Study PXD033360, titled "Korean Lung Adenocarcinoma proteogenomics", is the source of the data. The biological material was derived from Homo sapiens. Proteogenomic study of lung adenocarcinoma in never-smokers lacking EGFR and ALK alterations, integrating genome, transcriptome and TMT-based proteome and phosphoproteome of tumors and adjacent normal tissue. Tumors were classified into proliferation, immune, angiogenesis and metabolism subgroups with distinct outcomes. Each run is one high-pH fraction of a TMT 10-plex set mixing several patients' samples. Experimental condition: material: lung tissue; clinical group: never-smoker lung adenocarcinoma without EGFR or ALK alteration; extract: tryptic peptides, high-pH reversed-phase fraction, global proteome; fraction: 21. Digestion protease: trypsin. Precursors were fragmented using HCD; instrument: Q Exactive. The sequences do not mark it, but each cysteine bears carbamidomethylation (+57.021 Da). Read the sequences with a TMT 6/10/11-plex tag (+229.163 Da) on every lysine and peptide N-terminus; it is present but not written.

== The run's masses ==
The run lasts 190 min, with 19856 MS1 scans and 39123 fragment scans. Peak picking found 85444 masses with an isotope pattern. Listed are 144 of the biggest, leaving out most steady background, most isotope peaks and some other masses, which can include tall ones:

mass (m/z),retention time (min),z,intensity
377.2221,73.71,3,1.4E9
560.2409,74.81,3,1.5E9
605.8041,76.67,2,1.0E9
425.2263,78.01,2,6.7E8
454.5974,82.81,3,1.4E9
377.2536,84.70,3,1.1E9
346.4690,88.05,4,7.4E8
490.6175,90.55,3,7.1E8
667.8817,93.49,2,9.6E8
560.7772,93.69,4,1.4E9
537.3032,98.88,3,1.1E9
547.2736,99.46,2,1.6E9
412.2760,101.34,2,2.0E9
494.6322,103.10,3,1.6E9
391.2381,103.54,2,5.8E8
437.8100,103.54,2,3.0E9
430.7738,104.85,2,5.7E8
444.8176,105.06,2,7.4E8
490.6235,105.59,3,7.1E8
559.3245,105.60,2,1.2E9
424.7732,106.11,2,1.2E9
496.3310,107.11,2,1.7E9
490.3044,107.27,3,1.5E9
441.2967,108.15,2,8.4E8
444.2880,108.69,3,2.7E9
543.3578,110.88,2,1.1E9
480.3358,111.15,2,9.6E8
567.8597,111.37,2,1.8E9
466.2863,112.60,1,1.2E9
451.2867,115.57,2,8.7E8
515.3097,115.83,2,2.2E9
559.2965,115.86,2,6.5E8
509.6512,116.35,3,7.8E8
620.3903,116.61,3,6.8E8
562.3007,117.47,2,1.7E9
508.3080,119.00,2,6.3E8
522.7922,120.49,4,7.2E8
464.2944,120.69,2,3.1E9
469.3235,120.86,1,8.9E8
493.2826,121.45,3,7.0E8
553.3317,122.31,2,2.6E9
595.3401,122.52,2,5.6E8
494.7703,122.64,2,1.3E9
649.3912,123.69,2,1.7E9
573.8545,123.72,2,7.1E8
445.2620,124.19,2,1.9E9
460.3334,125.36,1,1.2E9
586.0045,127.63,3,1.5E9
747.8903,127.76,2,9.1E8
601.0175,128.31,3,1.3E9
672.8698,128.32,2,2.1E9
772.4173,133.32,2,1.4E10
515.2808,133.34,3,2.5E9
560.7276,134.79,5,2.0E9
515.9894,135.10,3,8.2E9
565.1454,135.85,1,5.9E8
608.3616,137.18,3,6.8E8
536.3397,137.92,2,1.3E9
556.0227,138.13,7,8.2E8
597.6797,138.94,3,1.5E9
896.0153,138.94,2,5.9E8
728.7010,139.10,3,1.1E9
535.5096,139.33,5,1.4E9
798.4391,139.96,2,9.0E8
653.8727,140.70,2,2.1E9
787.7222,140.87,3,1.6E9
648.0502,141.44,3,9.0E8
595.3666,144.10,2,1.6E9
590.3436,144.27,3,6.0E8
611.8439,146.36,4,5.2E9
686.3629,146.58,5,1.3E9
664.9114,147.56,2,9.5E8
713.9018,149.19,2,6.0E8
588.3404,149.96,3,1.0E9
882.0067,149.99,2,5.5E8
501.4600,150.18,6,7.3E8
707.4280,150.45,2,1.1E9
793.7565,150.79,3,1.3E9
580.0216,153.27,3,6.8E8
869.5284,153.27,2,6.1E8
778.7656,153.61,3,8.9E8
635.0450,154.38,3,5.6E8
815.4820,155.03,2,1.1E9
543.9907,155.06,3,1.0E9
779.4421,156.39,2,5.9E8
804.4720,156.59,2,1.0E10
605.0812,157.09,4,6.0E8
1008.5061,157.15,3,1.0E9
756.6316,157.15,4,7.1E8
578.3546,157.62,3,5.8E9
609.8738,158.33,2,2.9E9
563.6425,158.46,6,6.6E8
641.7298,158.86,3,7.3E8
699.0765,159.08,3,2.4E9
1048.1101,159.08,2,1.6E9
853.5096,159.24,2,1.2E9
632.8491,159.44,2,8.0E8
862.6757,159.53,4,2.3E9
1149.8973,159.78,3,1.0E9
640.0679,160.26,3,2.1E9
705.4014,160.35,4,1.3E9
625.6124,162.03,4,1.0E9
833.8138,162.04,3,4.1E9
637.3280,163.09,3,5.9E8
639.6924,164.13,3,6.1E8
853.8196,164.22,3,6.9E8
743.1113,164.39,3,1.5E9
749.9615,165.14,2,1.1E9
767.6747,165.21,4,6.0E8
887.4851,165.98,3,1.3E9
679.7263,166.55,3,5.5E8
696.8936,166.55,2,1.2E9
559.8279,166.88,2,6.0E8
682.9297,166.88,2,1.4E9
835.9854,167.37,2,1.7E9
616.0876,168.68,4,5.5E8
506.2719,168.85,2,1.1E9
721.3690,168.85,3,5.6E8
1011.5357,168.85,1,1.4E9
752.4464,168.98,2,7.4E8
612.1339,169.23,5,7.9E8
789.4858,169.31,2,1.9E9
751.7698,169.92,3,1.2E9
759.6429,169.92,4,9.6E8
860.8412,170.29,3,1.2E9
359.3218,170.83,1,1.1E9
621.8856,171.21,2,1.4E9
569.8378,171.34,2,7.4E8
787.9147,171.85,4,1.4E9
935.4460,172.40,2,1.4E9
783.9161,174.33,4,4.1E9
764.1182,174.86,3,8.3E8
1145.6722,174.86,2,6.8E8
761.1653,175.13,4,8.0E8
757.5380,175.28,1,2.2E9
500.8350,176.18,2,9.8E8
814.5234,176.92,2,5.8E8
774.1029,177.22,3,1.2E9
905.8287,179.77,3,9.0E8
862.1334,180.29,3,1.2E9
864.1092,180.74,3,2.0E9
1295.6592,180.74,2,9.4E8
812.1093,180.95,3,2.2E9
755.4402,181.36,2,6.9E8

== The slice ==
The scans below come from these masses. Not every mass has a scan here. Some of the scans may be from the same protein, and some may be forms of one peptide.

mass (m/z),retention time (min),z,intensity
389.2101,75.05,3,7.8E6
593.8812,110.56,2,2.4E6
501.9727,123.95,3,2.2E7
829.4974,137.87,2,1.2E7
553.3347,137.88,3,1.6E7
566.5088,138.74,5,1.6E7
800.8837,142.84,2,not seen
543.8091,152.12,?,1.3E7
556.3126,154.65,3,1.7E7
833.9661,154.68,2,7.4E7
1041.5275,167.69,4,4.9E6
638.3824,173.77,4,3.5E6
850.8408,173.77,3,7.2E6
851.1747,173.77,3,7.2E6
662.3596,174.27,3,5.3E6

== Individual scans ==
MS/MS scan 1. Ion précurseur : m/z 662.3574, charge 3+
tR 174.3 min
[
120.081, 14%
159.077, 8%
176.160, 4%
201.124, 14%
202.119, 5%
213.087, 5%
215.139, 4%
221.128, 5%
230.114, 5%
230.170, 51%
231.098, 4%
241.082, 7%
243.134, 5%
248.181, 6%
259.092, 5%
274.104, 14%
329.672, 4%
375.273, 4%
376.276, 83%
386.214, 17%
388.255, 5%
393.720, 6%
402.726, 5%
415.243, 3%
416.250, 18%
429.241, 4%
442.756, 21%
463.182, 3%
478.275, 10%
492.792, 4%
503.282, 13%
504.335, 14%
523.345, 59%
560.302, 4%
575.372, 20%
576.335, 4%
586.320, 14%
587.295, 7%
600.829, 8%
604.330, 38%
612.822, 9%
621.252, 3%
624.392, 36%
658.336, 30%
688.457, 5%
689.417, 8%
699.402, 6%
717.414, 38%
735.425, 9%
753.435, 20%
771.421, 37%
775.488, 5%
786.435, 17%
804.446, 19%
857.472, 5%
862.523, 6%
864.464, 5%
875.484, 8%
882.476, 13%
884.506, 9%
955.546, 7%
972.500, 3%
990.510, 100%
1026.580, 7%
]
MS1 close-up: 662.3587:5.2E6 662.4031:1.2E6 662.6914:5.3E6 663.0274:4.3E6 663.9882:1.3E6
Ions assigned: [(990.51, "b7"), (376.28, "y1"), (523.35, "y2"), (230.17, "whole tag"), (604.33, "b3"), (717.41, "b4"), (624.39, "y3"), (753.44, "y4"), (804.45, "b5"), (416.25, "b1"), (786.44, "b5-H2O"), (586.32, "b3-H2O"), (201.12, "int(LS)"), (120.08, "F immonium"), (274.10, "int(SAD)"), (882.48, "y5"), (503.28, "b2"), (735.43, "y4-H2O"), (689.42, "a4"), (159.08, "int(SA)"), (875.48, "b6"), (241.08, "int(EE-H2O)"), (699.40, "b4-H2O"), (388.26, "a1"), (243.13, "int(IE)"), (857.47, "b6-H2O"), (864.46, "y5-H2O"), (213.09, "int(ET-H2O)"), (259.09, "int(EE)"), (215.14, "int(TL)"), (231.10, "int(ET)"), (576.34, "a3"), (972.50, "b7-H2O")]
Top candidate: WSTLSADIEETFK - confident
Source protein: Conserved oligomeric Golgi complex subunit 7 (COG7, P83436)
Further peaks fit a co-eluting peptide: NDGAAILAAVSSIAQK, charge 3, m/z 663.06; its peaks: y2 504.34, y3 575.37, b4 587.30, b5 658.34, y4 688.46, b6 771.42, y5 775.49, y6 862.52, b7 884.51, b8 955.55, b9 1026.58

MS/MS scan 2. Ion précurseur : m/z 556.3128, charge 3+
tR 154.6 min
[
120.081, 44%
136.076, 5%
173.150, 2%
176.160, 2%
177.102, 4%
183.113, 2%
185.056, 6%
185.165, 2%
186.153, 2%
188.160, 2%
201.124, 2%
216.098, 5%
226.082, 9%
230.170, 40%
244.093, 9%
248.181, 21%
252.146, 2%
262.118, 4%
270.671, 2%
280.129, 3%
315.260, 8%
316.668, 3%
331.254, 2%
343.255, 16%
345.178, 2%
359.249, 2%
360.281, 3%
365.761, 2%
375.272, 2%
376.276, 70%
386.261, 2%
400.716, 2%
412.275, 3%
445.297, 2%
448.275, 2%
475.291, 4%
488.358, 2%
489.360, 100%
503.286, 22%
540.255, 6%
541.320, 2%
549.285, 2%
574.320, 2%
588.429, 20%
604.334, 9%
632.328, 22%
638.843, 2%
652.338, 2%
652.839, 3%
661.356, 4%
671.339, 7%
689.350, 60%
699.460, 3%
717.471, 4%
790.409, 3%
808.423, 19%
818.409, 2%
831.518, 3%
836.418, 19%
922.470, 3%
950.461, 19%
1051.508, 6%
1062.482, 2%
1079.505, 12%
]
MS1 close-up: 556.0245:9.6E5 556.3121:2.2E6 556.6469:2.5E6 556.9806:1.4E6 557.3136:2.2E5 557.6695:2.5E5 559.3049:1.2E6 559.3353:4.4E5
Ions assigned: [(489.36, "y2"), (376.28, "y1"), (689.35, "b4"), (120.08, "F immonium"), (230.17, "whole tag"), (632.33, "b3"), (503.29, "b2"), (588.43, "y3"), (836.42, "b5"), (808.42, "a5"), (950.46, "b6"), (343.26, "b1"), (1079.51, "b7"), (244.09, "int(NE)"), (604.33, "a3"), (226.08, "int(NE-H2O)"), (315.26, "a1"), (671.34, "b4-H2O"), (1051.51, "a7"), (216.10, "int(NE-CO)"), (475.29, "a2"), (717.47, "y4"), (661.36, "a4"), (262.12, "int(FN)"), (922.47, "a6"), (699.46, "y4-H2O"), (831.52, "y5"), (818.41, "b5-H2O"), (359.25, "y1-NH3"), (574.32, "y8-NH3++"), (1062.48, "b7-NH3")]
Top candidate: LCEGFNEVLK - confident
Source protein: Coiled-coil-helix-coiled-coil-helix domain-containing protein 2 (CHCHD2, Q9Y6H1)

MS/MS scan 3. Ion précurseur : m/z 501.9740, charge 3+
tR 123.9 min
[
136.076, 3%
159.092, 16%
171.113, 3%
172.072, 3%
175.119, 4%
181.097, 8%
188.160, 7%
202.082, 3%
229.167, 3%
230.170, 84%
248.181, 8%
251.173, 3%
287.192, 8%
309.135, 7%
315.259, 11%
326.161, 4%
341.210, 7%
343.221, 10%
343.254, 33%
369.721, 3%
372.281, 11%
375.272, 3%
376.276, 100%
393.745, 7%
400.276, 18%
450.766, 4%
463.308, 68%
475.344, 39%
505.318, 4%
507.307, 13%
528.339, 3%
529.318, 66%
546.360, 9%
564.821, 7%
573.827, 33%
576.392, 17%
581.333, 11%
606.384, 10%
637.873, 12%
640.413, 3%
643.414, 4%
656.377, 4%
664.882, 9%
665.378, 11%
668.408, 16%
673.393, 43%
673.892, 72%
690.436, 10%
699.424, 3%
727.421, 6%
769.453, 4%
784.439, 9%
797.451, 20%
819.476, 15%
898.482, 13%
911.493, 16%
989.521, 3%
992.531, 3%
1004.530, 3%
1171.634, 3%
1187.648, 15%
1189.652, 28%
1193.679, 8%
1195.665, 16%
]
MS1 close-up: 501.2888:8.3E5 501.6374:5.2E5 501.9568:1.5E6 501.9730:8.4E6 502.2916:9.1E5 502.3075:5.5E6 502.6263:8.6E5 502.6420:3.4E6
Ions assigned: [(376.28, "y1"), (230.17, "whole tag"), (463.31, "y2"), (343.25, "b1"), (797.45, "b4-NH3"), (576.39, "y3"), (159.09, "W immonium"), (668.41, "b3-NH3"), (911.49, "b5-NH3"), (819.48, "y5"), (581.33, "y7++"), (315.26, "a1"), (690.44, "y4"), (343.22, "b3++"), (564.82, "b7++")]
Top candidate: LWRENLSK - confident
Source protein: Coatomer subunit beta' (COPB2, P35606)
Further peaks fit a co-eluting peptide: GIEPTGNMVK, charge 3, m/z 501.96; its peaks: b2 400.28, y2 475.34, b3 529.32, y3 606.38, b5 727.42, b6 784.44, b7 898.48

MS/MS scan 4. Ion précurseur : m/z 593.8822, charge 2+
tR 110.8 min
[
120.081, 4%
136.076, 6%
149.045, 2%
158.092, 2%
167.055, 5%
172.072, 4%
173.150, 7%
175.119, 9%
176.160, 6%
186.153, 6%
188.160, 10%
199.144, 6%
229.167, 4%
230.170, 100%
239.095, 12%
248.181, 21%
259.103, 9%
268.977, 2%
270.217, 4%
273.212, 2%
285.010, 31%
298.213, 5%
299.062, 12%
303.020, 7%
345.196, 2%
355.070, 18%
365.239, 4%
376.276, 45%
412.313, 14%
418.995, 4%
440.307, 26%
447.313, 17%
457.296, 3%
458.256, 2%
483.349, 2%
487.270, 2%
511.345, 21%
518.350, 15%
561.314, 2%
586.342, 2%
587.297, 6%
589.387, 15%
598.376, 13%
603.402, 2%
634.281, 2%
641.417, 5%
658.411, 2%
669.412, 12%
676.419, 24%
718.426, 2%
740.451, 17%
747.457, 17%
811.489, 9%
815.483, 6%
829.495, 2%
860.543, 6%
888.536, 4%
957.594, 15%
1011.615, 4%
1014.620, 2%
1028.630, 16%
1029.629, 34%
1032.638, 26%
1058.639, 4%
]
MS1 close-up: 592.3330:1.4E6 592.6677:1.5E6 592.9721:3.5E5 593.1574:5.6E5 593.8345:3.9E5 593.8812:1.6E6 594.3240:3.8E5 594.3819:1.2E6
Ions assigned: [(230.17, "whole tag"), (376.28, "y1"), (440.31, "b2"), (676.42, "y5"), (511.35, "b3"), (447.31, "y2"), (740.45, "b6"), (747.46, "y6"), (518.35, "y3"), (589.39, "y4"), (412.31, "a2"), (598.38, "b4"), (669.41, "b5"), (811.49, "b7"), (860.54, "y7"), (641.42, "a5"), (483.35, "a3"), (658.41, "y5-H2O")]
Top candidate: PLASAAAK - confident
Source protein: Transportin-3 (TNPO3, Q9Y5L0)

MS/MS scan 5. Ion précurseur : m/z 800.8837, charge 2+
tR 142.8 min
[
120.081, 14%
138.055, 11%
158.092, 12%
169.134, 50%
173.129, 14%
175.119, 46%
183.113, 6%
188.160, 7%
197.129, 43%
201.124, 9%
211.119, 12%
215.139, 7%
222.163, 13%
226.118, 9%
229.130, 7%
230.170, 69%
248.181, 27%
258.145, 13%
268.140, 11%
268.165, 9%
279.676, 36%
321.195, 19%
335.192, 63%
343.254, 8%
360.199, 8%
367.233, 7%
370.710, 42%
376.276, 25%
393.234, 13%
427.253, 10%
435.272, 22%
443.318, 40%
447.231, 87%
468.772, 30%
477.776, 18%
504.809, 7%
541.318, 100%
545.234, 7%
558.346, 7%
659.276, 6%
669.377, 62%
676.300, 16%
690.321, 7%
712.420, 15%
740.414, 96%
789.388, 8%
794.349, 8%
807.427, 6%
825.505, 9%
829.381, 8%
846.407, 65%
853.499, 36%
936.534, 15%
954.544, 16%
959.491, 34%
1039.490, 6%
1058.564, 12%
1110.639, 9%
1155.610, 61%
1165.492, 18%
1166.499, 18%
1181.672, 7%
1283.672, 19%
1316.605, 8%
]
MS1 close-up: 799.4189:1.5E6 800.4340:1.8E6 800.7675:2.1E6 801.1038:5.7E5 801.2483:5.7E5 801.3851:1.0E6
Ions assigned: [(230.17, "whole tag"), (175.12, "y1"), (393.23, "b1"), (158.09, "y1-NH3"), (794.35, "y7"), (229.13, "y2-NH3"), (807.43, "b4")]
Top candidate: YWLDTSEACAR - probable
Source protein: Nuclear receptor-binding protein 2 (NRBP2, Q9NSY0)

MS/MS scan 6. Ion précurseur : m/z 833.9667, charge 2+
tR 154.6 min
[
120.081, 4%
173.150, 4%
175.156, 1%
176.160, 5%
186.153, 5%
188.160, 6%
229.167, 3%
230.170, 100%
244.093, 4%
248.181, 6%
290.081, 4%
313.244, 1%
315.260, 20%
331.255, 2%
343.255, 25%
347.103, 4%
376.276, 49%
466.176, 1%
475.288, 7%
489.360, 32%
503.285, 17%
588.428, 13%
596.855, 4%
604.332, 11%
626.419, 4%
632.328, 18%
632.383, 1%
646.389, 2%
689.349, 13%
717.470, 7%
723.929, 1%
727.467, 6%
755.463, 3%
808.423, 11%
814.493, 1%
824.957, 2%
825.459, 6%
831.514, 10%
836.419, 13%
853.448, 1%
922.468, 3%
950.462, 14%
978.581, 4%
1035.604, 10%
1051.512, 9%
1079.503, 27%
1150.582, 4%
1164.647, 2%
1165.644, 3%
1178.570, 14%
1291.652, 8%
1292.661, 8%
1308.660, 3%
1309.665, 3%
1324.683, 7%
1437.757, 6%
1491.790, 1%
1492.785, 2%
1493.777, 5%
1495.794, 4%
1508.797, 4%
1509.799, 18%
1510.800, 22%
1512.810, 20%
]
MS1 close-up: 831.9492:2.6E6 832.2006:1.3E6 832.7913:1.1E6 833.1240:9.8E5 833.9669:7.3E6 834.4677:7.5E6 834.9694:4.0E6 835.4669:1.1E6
The same neutral mass as scan 2, at another charge and at about the same time. Shared peaks include scan 2's b5, b6, b7, y1, y2, y3, y4 and y5.
Ions assigned: [(230.17, "whole tag"), (376.28, "y1"), (489.36, "y2"), (1079.50, "b7"), (343.26, "b1"), (315.26, "a1"), (632.33, "b3"), (503.29, "b2"), (1178.57, "b8"), (950.46, "b6"), (689.35, "b4"), (588.43, "y3"), (836.42, "b5"), (604.33, "a3"), (808.42, "a5"), (1035.60, "y7"), (831.51, "y5"), (1051.51, "a7"), (1292.66, "b9 iso1"), (1291.65, "b9"), (717.47, "y4"), (1324.68, "y9"), (475.29, "a2"), (825.46, "parent-NH3++"), (120.08, "F immonium"), (347.10, "int(CEG)"), (244.09, "int(NE)"), (978.58, "y6"), (290.08, "int(CE)"), (1150.58, "a8"), (922.47, "a6"), (1165.64, "y8 iso1"), (1164.65, "y8"), (824.96, "parent-H2O++"), (814.49, "y5-NH3")]
Top candidate: LCEGFNEVLK - confident
Source protein: Coiled-coil-helix-coiled-coil-helix domain-containing protein 2 (CHCHD2, Q9Y6H1)

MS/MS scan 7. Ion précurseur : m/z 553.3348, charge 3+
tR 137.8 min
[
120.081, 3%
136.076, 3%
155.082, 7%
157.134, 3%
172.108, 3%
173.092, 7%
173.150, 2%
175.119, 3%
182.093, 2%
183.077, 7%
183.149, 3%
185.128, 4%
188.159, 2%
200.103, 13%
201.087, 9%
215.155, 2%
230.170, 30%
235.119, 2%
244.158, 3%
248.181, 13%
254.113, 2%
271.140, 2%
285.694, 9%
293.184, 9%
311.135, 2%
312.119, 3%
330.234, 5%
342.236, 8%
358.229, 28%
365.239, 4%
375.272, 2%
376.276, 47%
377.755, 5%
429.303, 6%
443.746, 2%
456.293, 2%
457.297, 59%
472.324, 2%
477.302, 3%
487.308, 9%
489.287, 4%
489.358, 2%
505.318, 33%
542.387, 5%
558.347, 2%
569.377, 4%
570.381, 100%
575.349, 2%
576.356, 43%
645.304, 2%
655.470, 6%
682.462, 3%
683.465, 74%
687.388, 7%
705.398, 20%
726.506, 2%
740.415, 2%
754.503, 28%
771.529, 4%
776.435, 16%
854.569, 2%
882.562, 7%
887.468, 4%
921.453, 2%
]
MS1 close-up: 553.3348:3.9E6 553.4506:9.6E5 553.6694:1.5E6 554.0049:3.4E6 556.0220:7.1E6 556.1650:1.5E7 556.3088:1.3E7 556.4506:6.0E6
Ions assigned: [(570.38, "b3"), (683.47, "b4"), (457.30, "b2"), (376.28, "y1"), (576.36, "y3"), (505.32, "y2"), (230.17, "whole tag"), (754.50, "b5"), (358.23, "b1"), (705.40, "y4"), (776.44, "y5"), (200.10, "int(AQ)"), (487.31, "y2-H2O"), (201.09, "int(AE)"), (183.08, "int(AE-H2O)"), (882.56, "b6"), (687.39, "y4-H2O"), (173.09, "int(AE-CO)"), (655.47, "a4"), (429.30, "a2"), (330.23, "a1"), (542.39, "a3"), (185.13, "int(LA)"), (887.47, "y6-NH3"), (244.16, "y2-H2O++"), (172.11, "int(AQ-CO)"), (157.13, "int(LA-CO)"), (726.51, "a5"), (443.75, "y6-H2O++"), (558.35, "y3-H2O"), (854.57, "a6"), (271.14, "int(AQA)")]
Top candidate: QVLLAQAEAEK - confident
Source protein: Flotillin-2 (FLOT2, Q14254)

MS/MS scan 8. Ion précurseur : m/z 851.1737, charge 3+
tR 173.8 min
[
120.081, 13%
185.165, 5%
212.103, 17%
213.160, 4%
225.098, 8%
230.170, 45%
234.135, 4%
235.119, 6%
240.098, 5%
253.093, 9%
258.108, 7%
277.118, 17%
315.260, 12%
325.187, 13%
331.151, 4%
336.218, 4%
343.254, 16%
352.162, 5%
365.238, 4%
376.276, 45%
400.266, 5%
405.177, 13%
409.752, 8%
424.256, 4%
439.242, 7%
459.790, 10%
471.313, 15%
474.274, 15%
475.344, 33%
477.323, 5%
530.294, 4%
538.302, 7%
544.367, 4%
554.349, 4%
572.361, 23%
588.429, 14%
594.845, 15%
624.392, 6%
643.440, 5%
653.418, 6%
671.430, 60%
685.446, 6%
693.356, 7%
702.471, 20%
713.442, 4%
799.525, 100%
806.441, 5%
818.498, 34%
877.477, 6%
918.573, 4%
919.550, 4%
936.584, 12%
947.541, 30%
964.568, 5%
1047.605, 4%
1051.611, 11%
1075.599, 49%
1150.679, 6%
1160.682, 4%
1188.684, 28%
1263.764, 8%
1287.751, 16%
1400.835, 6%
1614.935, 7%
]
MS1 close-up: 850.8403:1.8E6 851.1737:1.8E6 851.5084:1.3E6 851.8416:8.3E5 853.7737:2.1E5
Ions assigned: [(799.53, "y5"), (671.43, "b4"), (1075.60, "b7"), (376.28, "y1"), (230.17, "whole tag"), (818.50, "b5"), (475.34, "y2"), (947.54, "b6"), (1188.68, "b8"), (572.36, "b3"), (702.47, "y4"), (277.12, "int(FE)"), (212.10, "int(PN)"), (343.25, "b1"), (1287.75, "b9"), (471.31, "b2"), (588.43, "y3"), (325.19, "int(PNI)"), (405.18, "int(FEQ)"), (120.08, "F immonium"), (936.58, "y6"), (315.26, "a1"), (1051.61, "y7"), (253.09, "int(DH)"), (1263.76, "y9"), (225.10, "int(DH-CO)"), (258.11, "int(EQ)"), (1614.94, "b12"), (653.42, "b4-H2O"), (685.45, "y4-NH3"), (235.12, "int(HP)"), (1400.84, "b10"), (1150.68, "y8"), (240.10, "int(EQ-H2O)"), (352.16, "int(VDH)"), (185.17, "int(LV-CO)"), (400.27, "y5++"), (1047.61, "a7"), (213.16, "int(LV)"), (554.35, "b3-H2O"), (544.37, "a3"), (919.55, "y6-NH3"), (424.26, "int(PNIV)"), (1160.68, "a8")]
Top candidate: IQTVFEQLVLVDHPNIVK at M+1 - confident
Source protein: Nuclear receptor-binding protein 2 (NRBP2, Q9NSY0)

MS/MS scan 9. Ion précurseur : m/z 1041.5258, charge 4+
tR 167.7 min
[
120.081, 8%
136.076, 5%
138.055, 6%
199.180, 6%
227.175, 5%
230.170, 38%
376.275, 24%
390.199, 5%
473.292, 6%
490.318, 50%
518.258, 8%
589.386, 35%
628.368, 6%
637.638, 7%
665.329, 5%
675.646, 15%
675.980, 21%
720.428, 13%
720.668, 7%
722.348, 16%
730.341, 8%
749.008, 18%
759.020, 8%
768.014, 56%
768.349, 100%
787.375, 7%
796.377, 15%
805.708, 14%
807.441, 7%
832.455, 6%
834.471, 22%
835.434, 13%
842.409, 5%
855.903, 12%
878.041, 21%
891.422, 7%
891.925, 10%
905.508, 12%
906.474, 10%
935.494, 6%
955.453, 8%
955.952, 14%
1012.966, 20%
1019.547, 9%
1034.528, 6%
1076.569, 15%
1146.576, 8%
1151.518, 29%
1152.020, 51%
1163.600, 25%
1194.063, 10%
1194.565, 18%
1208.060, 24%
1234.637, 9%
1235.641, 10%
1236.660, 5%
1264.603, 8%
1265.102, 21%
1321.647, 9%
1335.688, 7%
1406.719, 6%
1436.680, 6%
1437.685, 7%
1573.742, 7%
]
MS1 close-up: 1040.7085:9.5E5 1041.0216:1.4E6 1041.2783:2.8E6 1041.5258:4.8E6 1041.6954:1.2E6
Ions assigned: [(768.35, "b18+++ iso1"), (768.01, "b18+++"), (1152.02, "b18++ iso1"), (490.32, "y2"), (230.17, "whole tag"), (589.39, "y3"), (1151.52, "b18++"), (1163.60, "y9"), (376.28, "y1"), (1208.06, "b19++"), (834.47, "y5"), (675.98, "b15+++ iso1"), (1265.10, "b20++ iso1"), (1012.97, "b15++"), (749.01, "b17+++"), (722.35, "b4"), (675.65, "b15+++"), (1076.57, "y8"), (805.71, "b19+++"), (955.95, "b14++ iso1"), (720.43, "y4"), (835.43, "b5"), (905.51, "y6"), (855.90, "b12++"), (1235.64, "y10 iso1"), (906.47, "b6"), (891.93, "b13++ iso1"), (1019.55, "y7"), (1234.64, "y10"), (1264.60, "b20++"), (1146.58, "y9-NH3"), (955.45, "b14++"), (120.08, "F immonium"), (518.26, "b2"), (1335.69, "y11"), (1573.74, "b11"), (787.38, "b11++"), (1437.69, "b10 iso1"), (807.44, "a5"), (891.42, "b13++"), (1406.72, "y12"), (473.29, "y2-NH3"), (1034.53, "b7"), (1436.68, "b10"), (199.18, "int(LL-CO)"), (227.18, "int(LL)"), (136.08, "Y immonium"), (390.20, "b1"), (665.33, "b3")]
Top candidate: CQFGLAQECLHHAQDYGGLLLLATASGNANMVNK at M+3 - confident
Source protein: Coatomer subunit beta' (COPB2, P35606)

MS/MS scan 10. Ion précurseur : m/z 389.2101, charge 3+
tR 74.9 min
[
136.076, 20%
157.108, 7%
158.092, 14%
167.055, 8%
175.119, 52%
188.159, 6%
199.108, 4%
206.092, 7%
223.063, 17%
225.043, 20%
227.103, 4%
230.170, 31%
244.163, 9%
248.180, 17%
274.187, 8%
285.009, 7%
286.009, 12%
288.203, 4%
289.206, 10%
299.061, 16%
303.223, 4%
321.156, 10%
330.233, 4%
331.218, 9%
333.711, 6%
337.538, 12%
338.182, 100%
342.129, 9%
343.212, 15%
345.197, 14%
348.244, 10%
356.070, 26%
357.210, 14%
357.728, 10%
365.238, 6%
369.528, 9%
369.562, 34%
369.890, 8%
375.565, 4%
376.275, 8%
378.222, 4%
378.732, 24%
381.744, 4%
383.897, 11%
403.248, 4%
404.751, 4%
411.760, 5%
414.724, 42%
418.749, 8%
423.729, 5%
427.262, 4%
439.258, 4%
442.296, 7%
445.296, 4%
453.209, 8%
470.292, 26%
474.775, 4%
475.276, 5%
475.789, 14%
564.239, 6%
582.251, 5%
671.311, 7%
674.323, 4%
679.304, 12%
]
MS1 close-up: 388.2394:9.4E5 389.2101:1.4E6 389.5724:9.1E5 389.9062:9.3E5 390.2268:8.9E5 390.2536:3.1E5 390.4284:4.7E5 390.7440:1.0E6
Ions assigned: [(338.18, "y2"), (175.12, "y1"), (414.72, "b5++"), (230.17, "whole tag"), (470.29, "b2-NH3"), (136.08, "Y immonium"), (357.21, "b4++"), (158.09, "y1-NH3"), (679.30, "y5"), (321.16, "y2-NH3"), (342.13, "int(PED)"), (331.22, "b1"), (244.16, "b2++"), (453.21, "y3"), (157.11, "y1-H2O"), (564.24, "y4-H2O"), (582.25, "y4"), (227.10, "int(PE)"), (303.22, "a1"), (199.11, "int(PE-CO)")]
Top candidate: TRPEDYR - confident
Source protein: Conserved oligomeric Golgi complex subunit 7 (COG7, P83436)

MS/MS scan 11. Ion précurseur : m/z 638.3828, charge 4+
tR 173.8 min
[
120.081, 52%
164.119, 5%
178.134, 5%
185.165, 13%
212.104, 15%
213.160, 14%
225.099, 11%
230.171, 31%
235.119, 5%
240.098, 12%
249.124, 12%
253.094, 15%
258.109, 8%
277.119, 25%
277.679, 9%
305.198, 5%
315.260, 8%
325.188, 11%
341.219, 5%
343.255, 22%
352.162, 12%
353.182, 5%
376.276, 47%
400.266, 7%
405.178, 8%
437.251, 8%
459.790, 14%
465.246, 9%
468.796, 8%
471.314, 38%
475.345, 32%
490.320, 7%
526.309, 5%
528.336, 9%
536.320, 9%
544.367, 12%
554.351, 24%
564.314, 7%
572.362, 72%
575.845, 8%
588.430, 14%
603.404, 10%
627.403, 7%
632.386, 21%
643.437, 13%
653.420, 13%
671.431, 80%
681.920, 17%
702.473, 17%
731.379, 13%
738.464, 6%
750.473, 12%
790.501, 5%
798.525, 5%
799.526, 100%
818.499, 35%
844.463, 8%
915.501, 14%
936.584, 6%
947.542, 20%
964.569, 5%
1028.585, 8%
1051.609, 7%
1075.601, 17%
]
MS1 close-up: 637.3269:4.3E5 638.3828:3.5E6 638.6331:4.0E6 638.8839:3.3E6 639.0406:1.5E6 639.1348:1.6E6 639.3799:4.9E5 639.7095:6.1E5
Ions assigned: [(799.53, "y5"), (671.43, "b4"), (572.36, "b3"), (120.08, "F immonium"), (376.28, "y1"), (471.31, "b2"), (818.50, "b5"), (475.35, "y2"), (230.17, "whole tag"), (277.12, "int(FE)"), (554.35, "b3-H2O"), (343.26, "b1"), (632.39, "y9++"), (947.54, "b6"), (1075.60, "b7"), (702.47, "y4"), (681.92, "y10++"), (212.10, "int(PN)"), (253.09, "int(DH)"), (588.43, "y3"), (213.16, "int(LV)"), (653.42, "b4-H2O"), (185.17, "int(LV-CO)"), (643.44, "a4"), (544.37, "a3"), (240.10, "int(EQ-H2O)"), (249.12, "int(FE-CO)"), (352.16, "int(VDH)"), (325.19, "int(PNI)"), (225.10, "int(DH-CO)"), (465.25, "int(LVDH)"), (405.18, "int(FEQ)"), (575.85, "y8++"), (258.11, "int(EQ)"), (315.26, "a1"), (468.80, "y6++"), (1051.61, "y7"), (400.27, "y5++"), (936.58, "y6"), (738.46, "y11++"), (235.12, "int(HP)"), (790.50, "a5"), (341.22, "int(QLV)"), (526.31, "y7++")]
Top candidate: IQTVFEQLVLVDHPNIVK - confident
Source protein: Nuclear receptor-binding protein 2 (NRBP2, Q9NSY0)

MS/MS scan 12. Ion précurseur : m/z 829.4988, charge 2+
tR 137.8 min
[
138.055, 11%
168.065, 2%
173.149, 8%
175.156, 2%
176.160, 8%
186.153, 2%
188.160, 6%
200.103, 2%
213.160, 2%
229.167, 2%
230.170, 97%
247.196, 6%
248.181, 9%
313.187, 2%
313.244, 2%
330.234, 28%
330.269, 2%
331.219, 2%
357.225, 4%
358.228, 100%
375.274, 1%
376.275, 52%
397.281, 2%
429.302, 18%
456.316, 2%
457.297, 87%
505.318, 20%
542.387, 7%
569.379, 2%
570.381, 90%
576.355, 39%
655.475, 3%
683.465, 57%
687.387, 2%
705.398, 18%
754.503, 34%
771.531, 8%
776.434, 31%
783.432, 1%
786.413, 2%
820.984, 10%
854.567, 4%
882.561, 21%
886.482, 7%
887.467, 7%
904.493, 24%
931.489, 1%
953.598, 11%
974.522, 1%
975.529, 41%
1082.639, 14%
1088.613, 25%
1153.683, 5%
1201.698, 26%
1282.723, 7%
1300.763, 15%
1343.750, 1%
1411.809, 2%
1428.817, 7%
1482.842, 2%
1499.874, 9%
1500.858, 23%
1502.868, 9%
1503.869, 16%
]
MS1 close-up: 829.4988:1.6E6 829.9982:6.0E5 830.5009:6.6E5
Same neutral mass as scan 7, in a different charge state and at about the same time. Recurring here: scan 7's b4, b5, b6, y1, y2, y3, y4 and y5.
Ions assigned: [(358.23, "b1"), (230.17, "whole tag"), (570.38, "b3"), (457.30, "b2"), (683.47, "b4"), (376.28, "y1"), (975.53, "y7"), (576.36, "y3"), (754.50, "b5"), (776.43, "y5"), (330.23, "a1"), (1201.70, "y9"), (1088.61, "y8"), (904.49, "y6"), (882.56, "b6"), (505.32, "y2"), (429.30, "a2"), (705.40, "y4"), (1300.76, "y10"), (1082.64, "b8"), (953.60, "b7"), (820.98, "parent-NH3++"), (542.39, "a3"), (1282.72, "b10"), (887.47, "y6-NH3"), (886.48, "y6-H2O"), (1153.68, "b9"), (854.57, "a6"), (200.10, "int(AQ)"), (397.28, "int(VLLA)"), (213.16, "int(VL)"), (687.39, "y4-H2O"), (313.19, "int(LAQ)")]
Top candidate: QVLLAQAEAEK - confident
Source protein: Flotillin-2 (FLOT2, Q14254)

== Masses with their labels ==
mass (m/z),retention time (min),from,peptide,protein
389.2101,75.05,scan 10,TRPEDYR,COG7
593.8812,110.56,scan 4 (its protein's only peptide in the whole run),PLASAAAK,TNPO3 (rests on one peptide)
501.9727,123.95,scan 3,LWRENLSK,COPB2
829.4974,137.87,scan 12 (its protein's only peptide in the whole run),QVLLAQAEAEK,FLOT2 (rests on one peptide)
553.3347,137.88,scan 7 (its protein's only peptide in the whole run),QVLLAQAEAEK,FLOT2 (rests on one peptide)
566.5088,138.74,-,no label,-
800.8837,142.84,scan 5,YWLDTSEACAR,NRBP2
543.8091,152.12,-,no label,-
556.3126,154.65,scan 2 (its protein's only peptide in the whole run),LCEGFNEVLK,CHCHD2 (rests on one peptide)
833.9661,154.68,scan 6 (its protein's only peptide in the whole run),LCEGFNEVLK,CHCHD2 (rests on one peptide)
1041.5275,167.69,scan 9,CQFGLAQECLHHAQDYGGLLLLATASGNANMVNK at M+3,COPB2
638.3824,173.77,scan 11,IQTVFEQLVLVDHPNIVK,NRBP2
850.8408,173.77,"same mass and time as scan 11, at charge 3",IQTVFEQLVLVDHPNIVK,NRBP2
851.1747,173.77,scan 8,IQTVFEQLVLVDHPNIVK at M+1,NRBP2
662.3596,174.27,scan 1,WSTLSADIEETFK,COG7

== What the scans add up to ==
- Scans 1 and 10: 2 peptides of Conserved oligomeric Golgi complex subunit 7 (COG7, P83436). These scans cover residues 131-143 and 742-748 of its 770 residues.
- Scans 3 and 9: 2 peptides of Coatomer subunit beta' (COPB2, P35606). These scans cover residues 681-714 and 772-779 of its 906 residues.
- Scans 5, 8 and 11: 2 peptides of Nuclear receptor-binding protein 2 (NRBP2, Q9NSY0). These scans cover residues 87-104 and 108-118 of its 501 residues.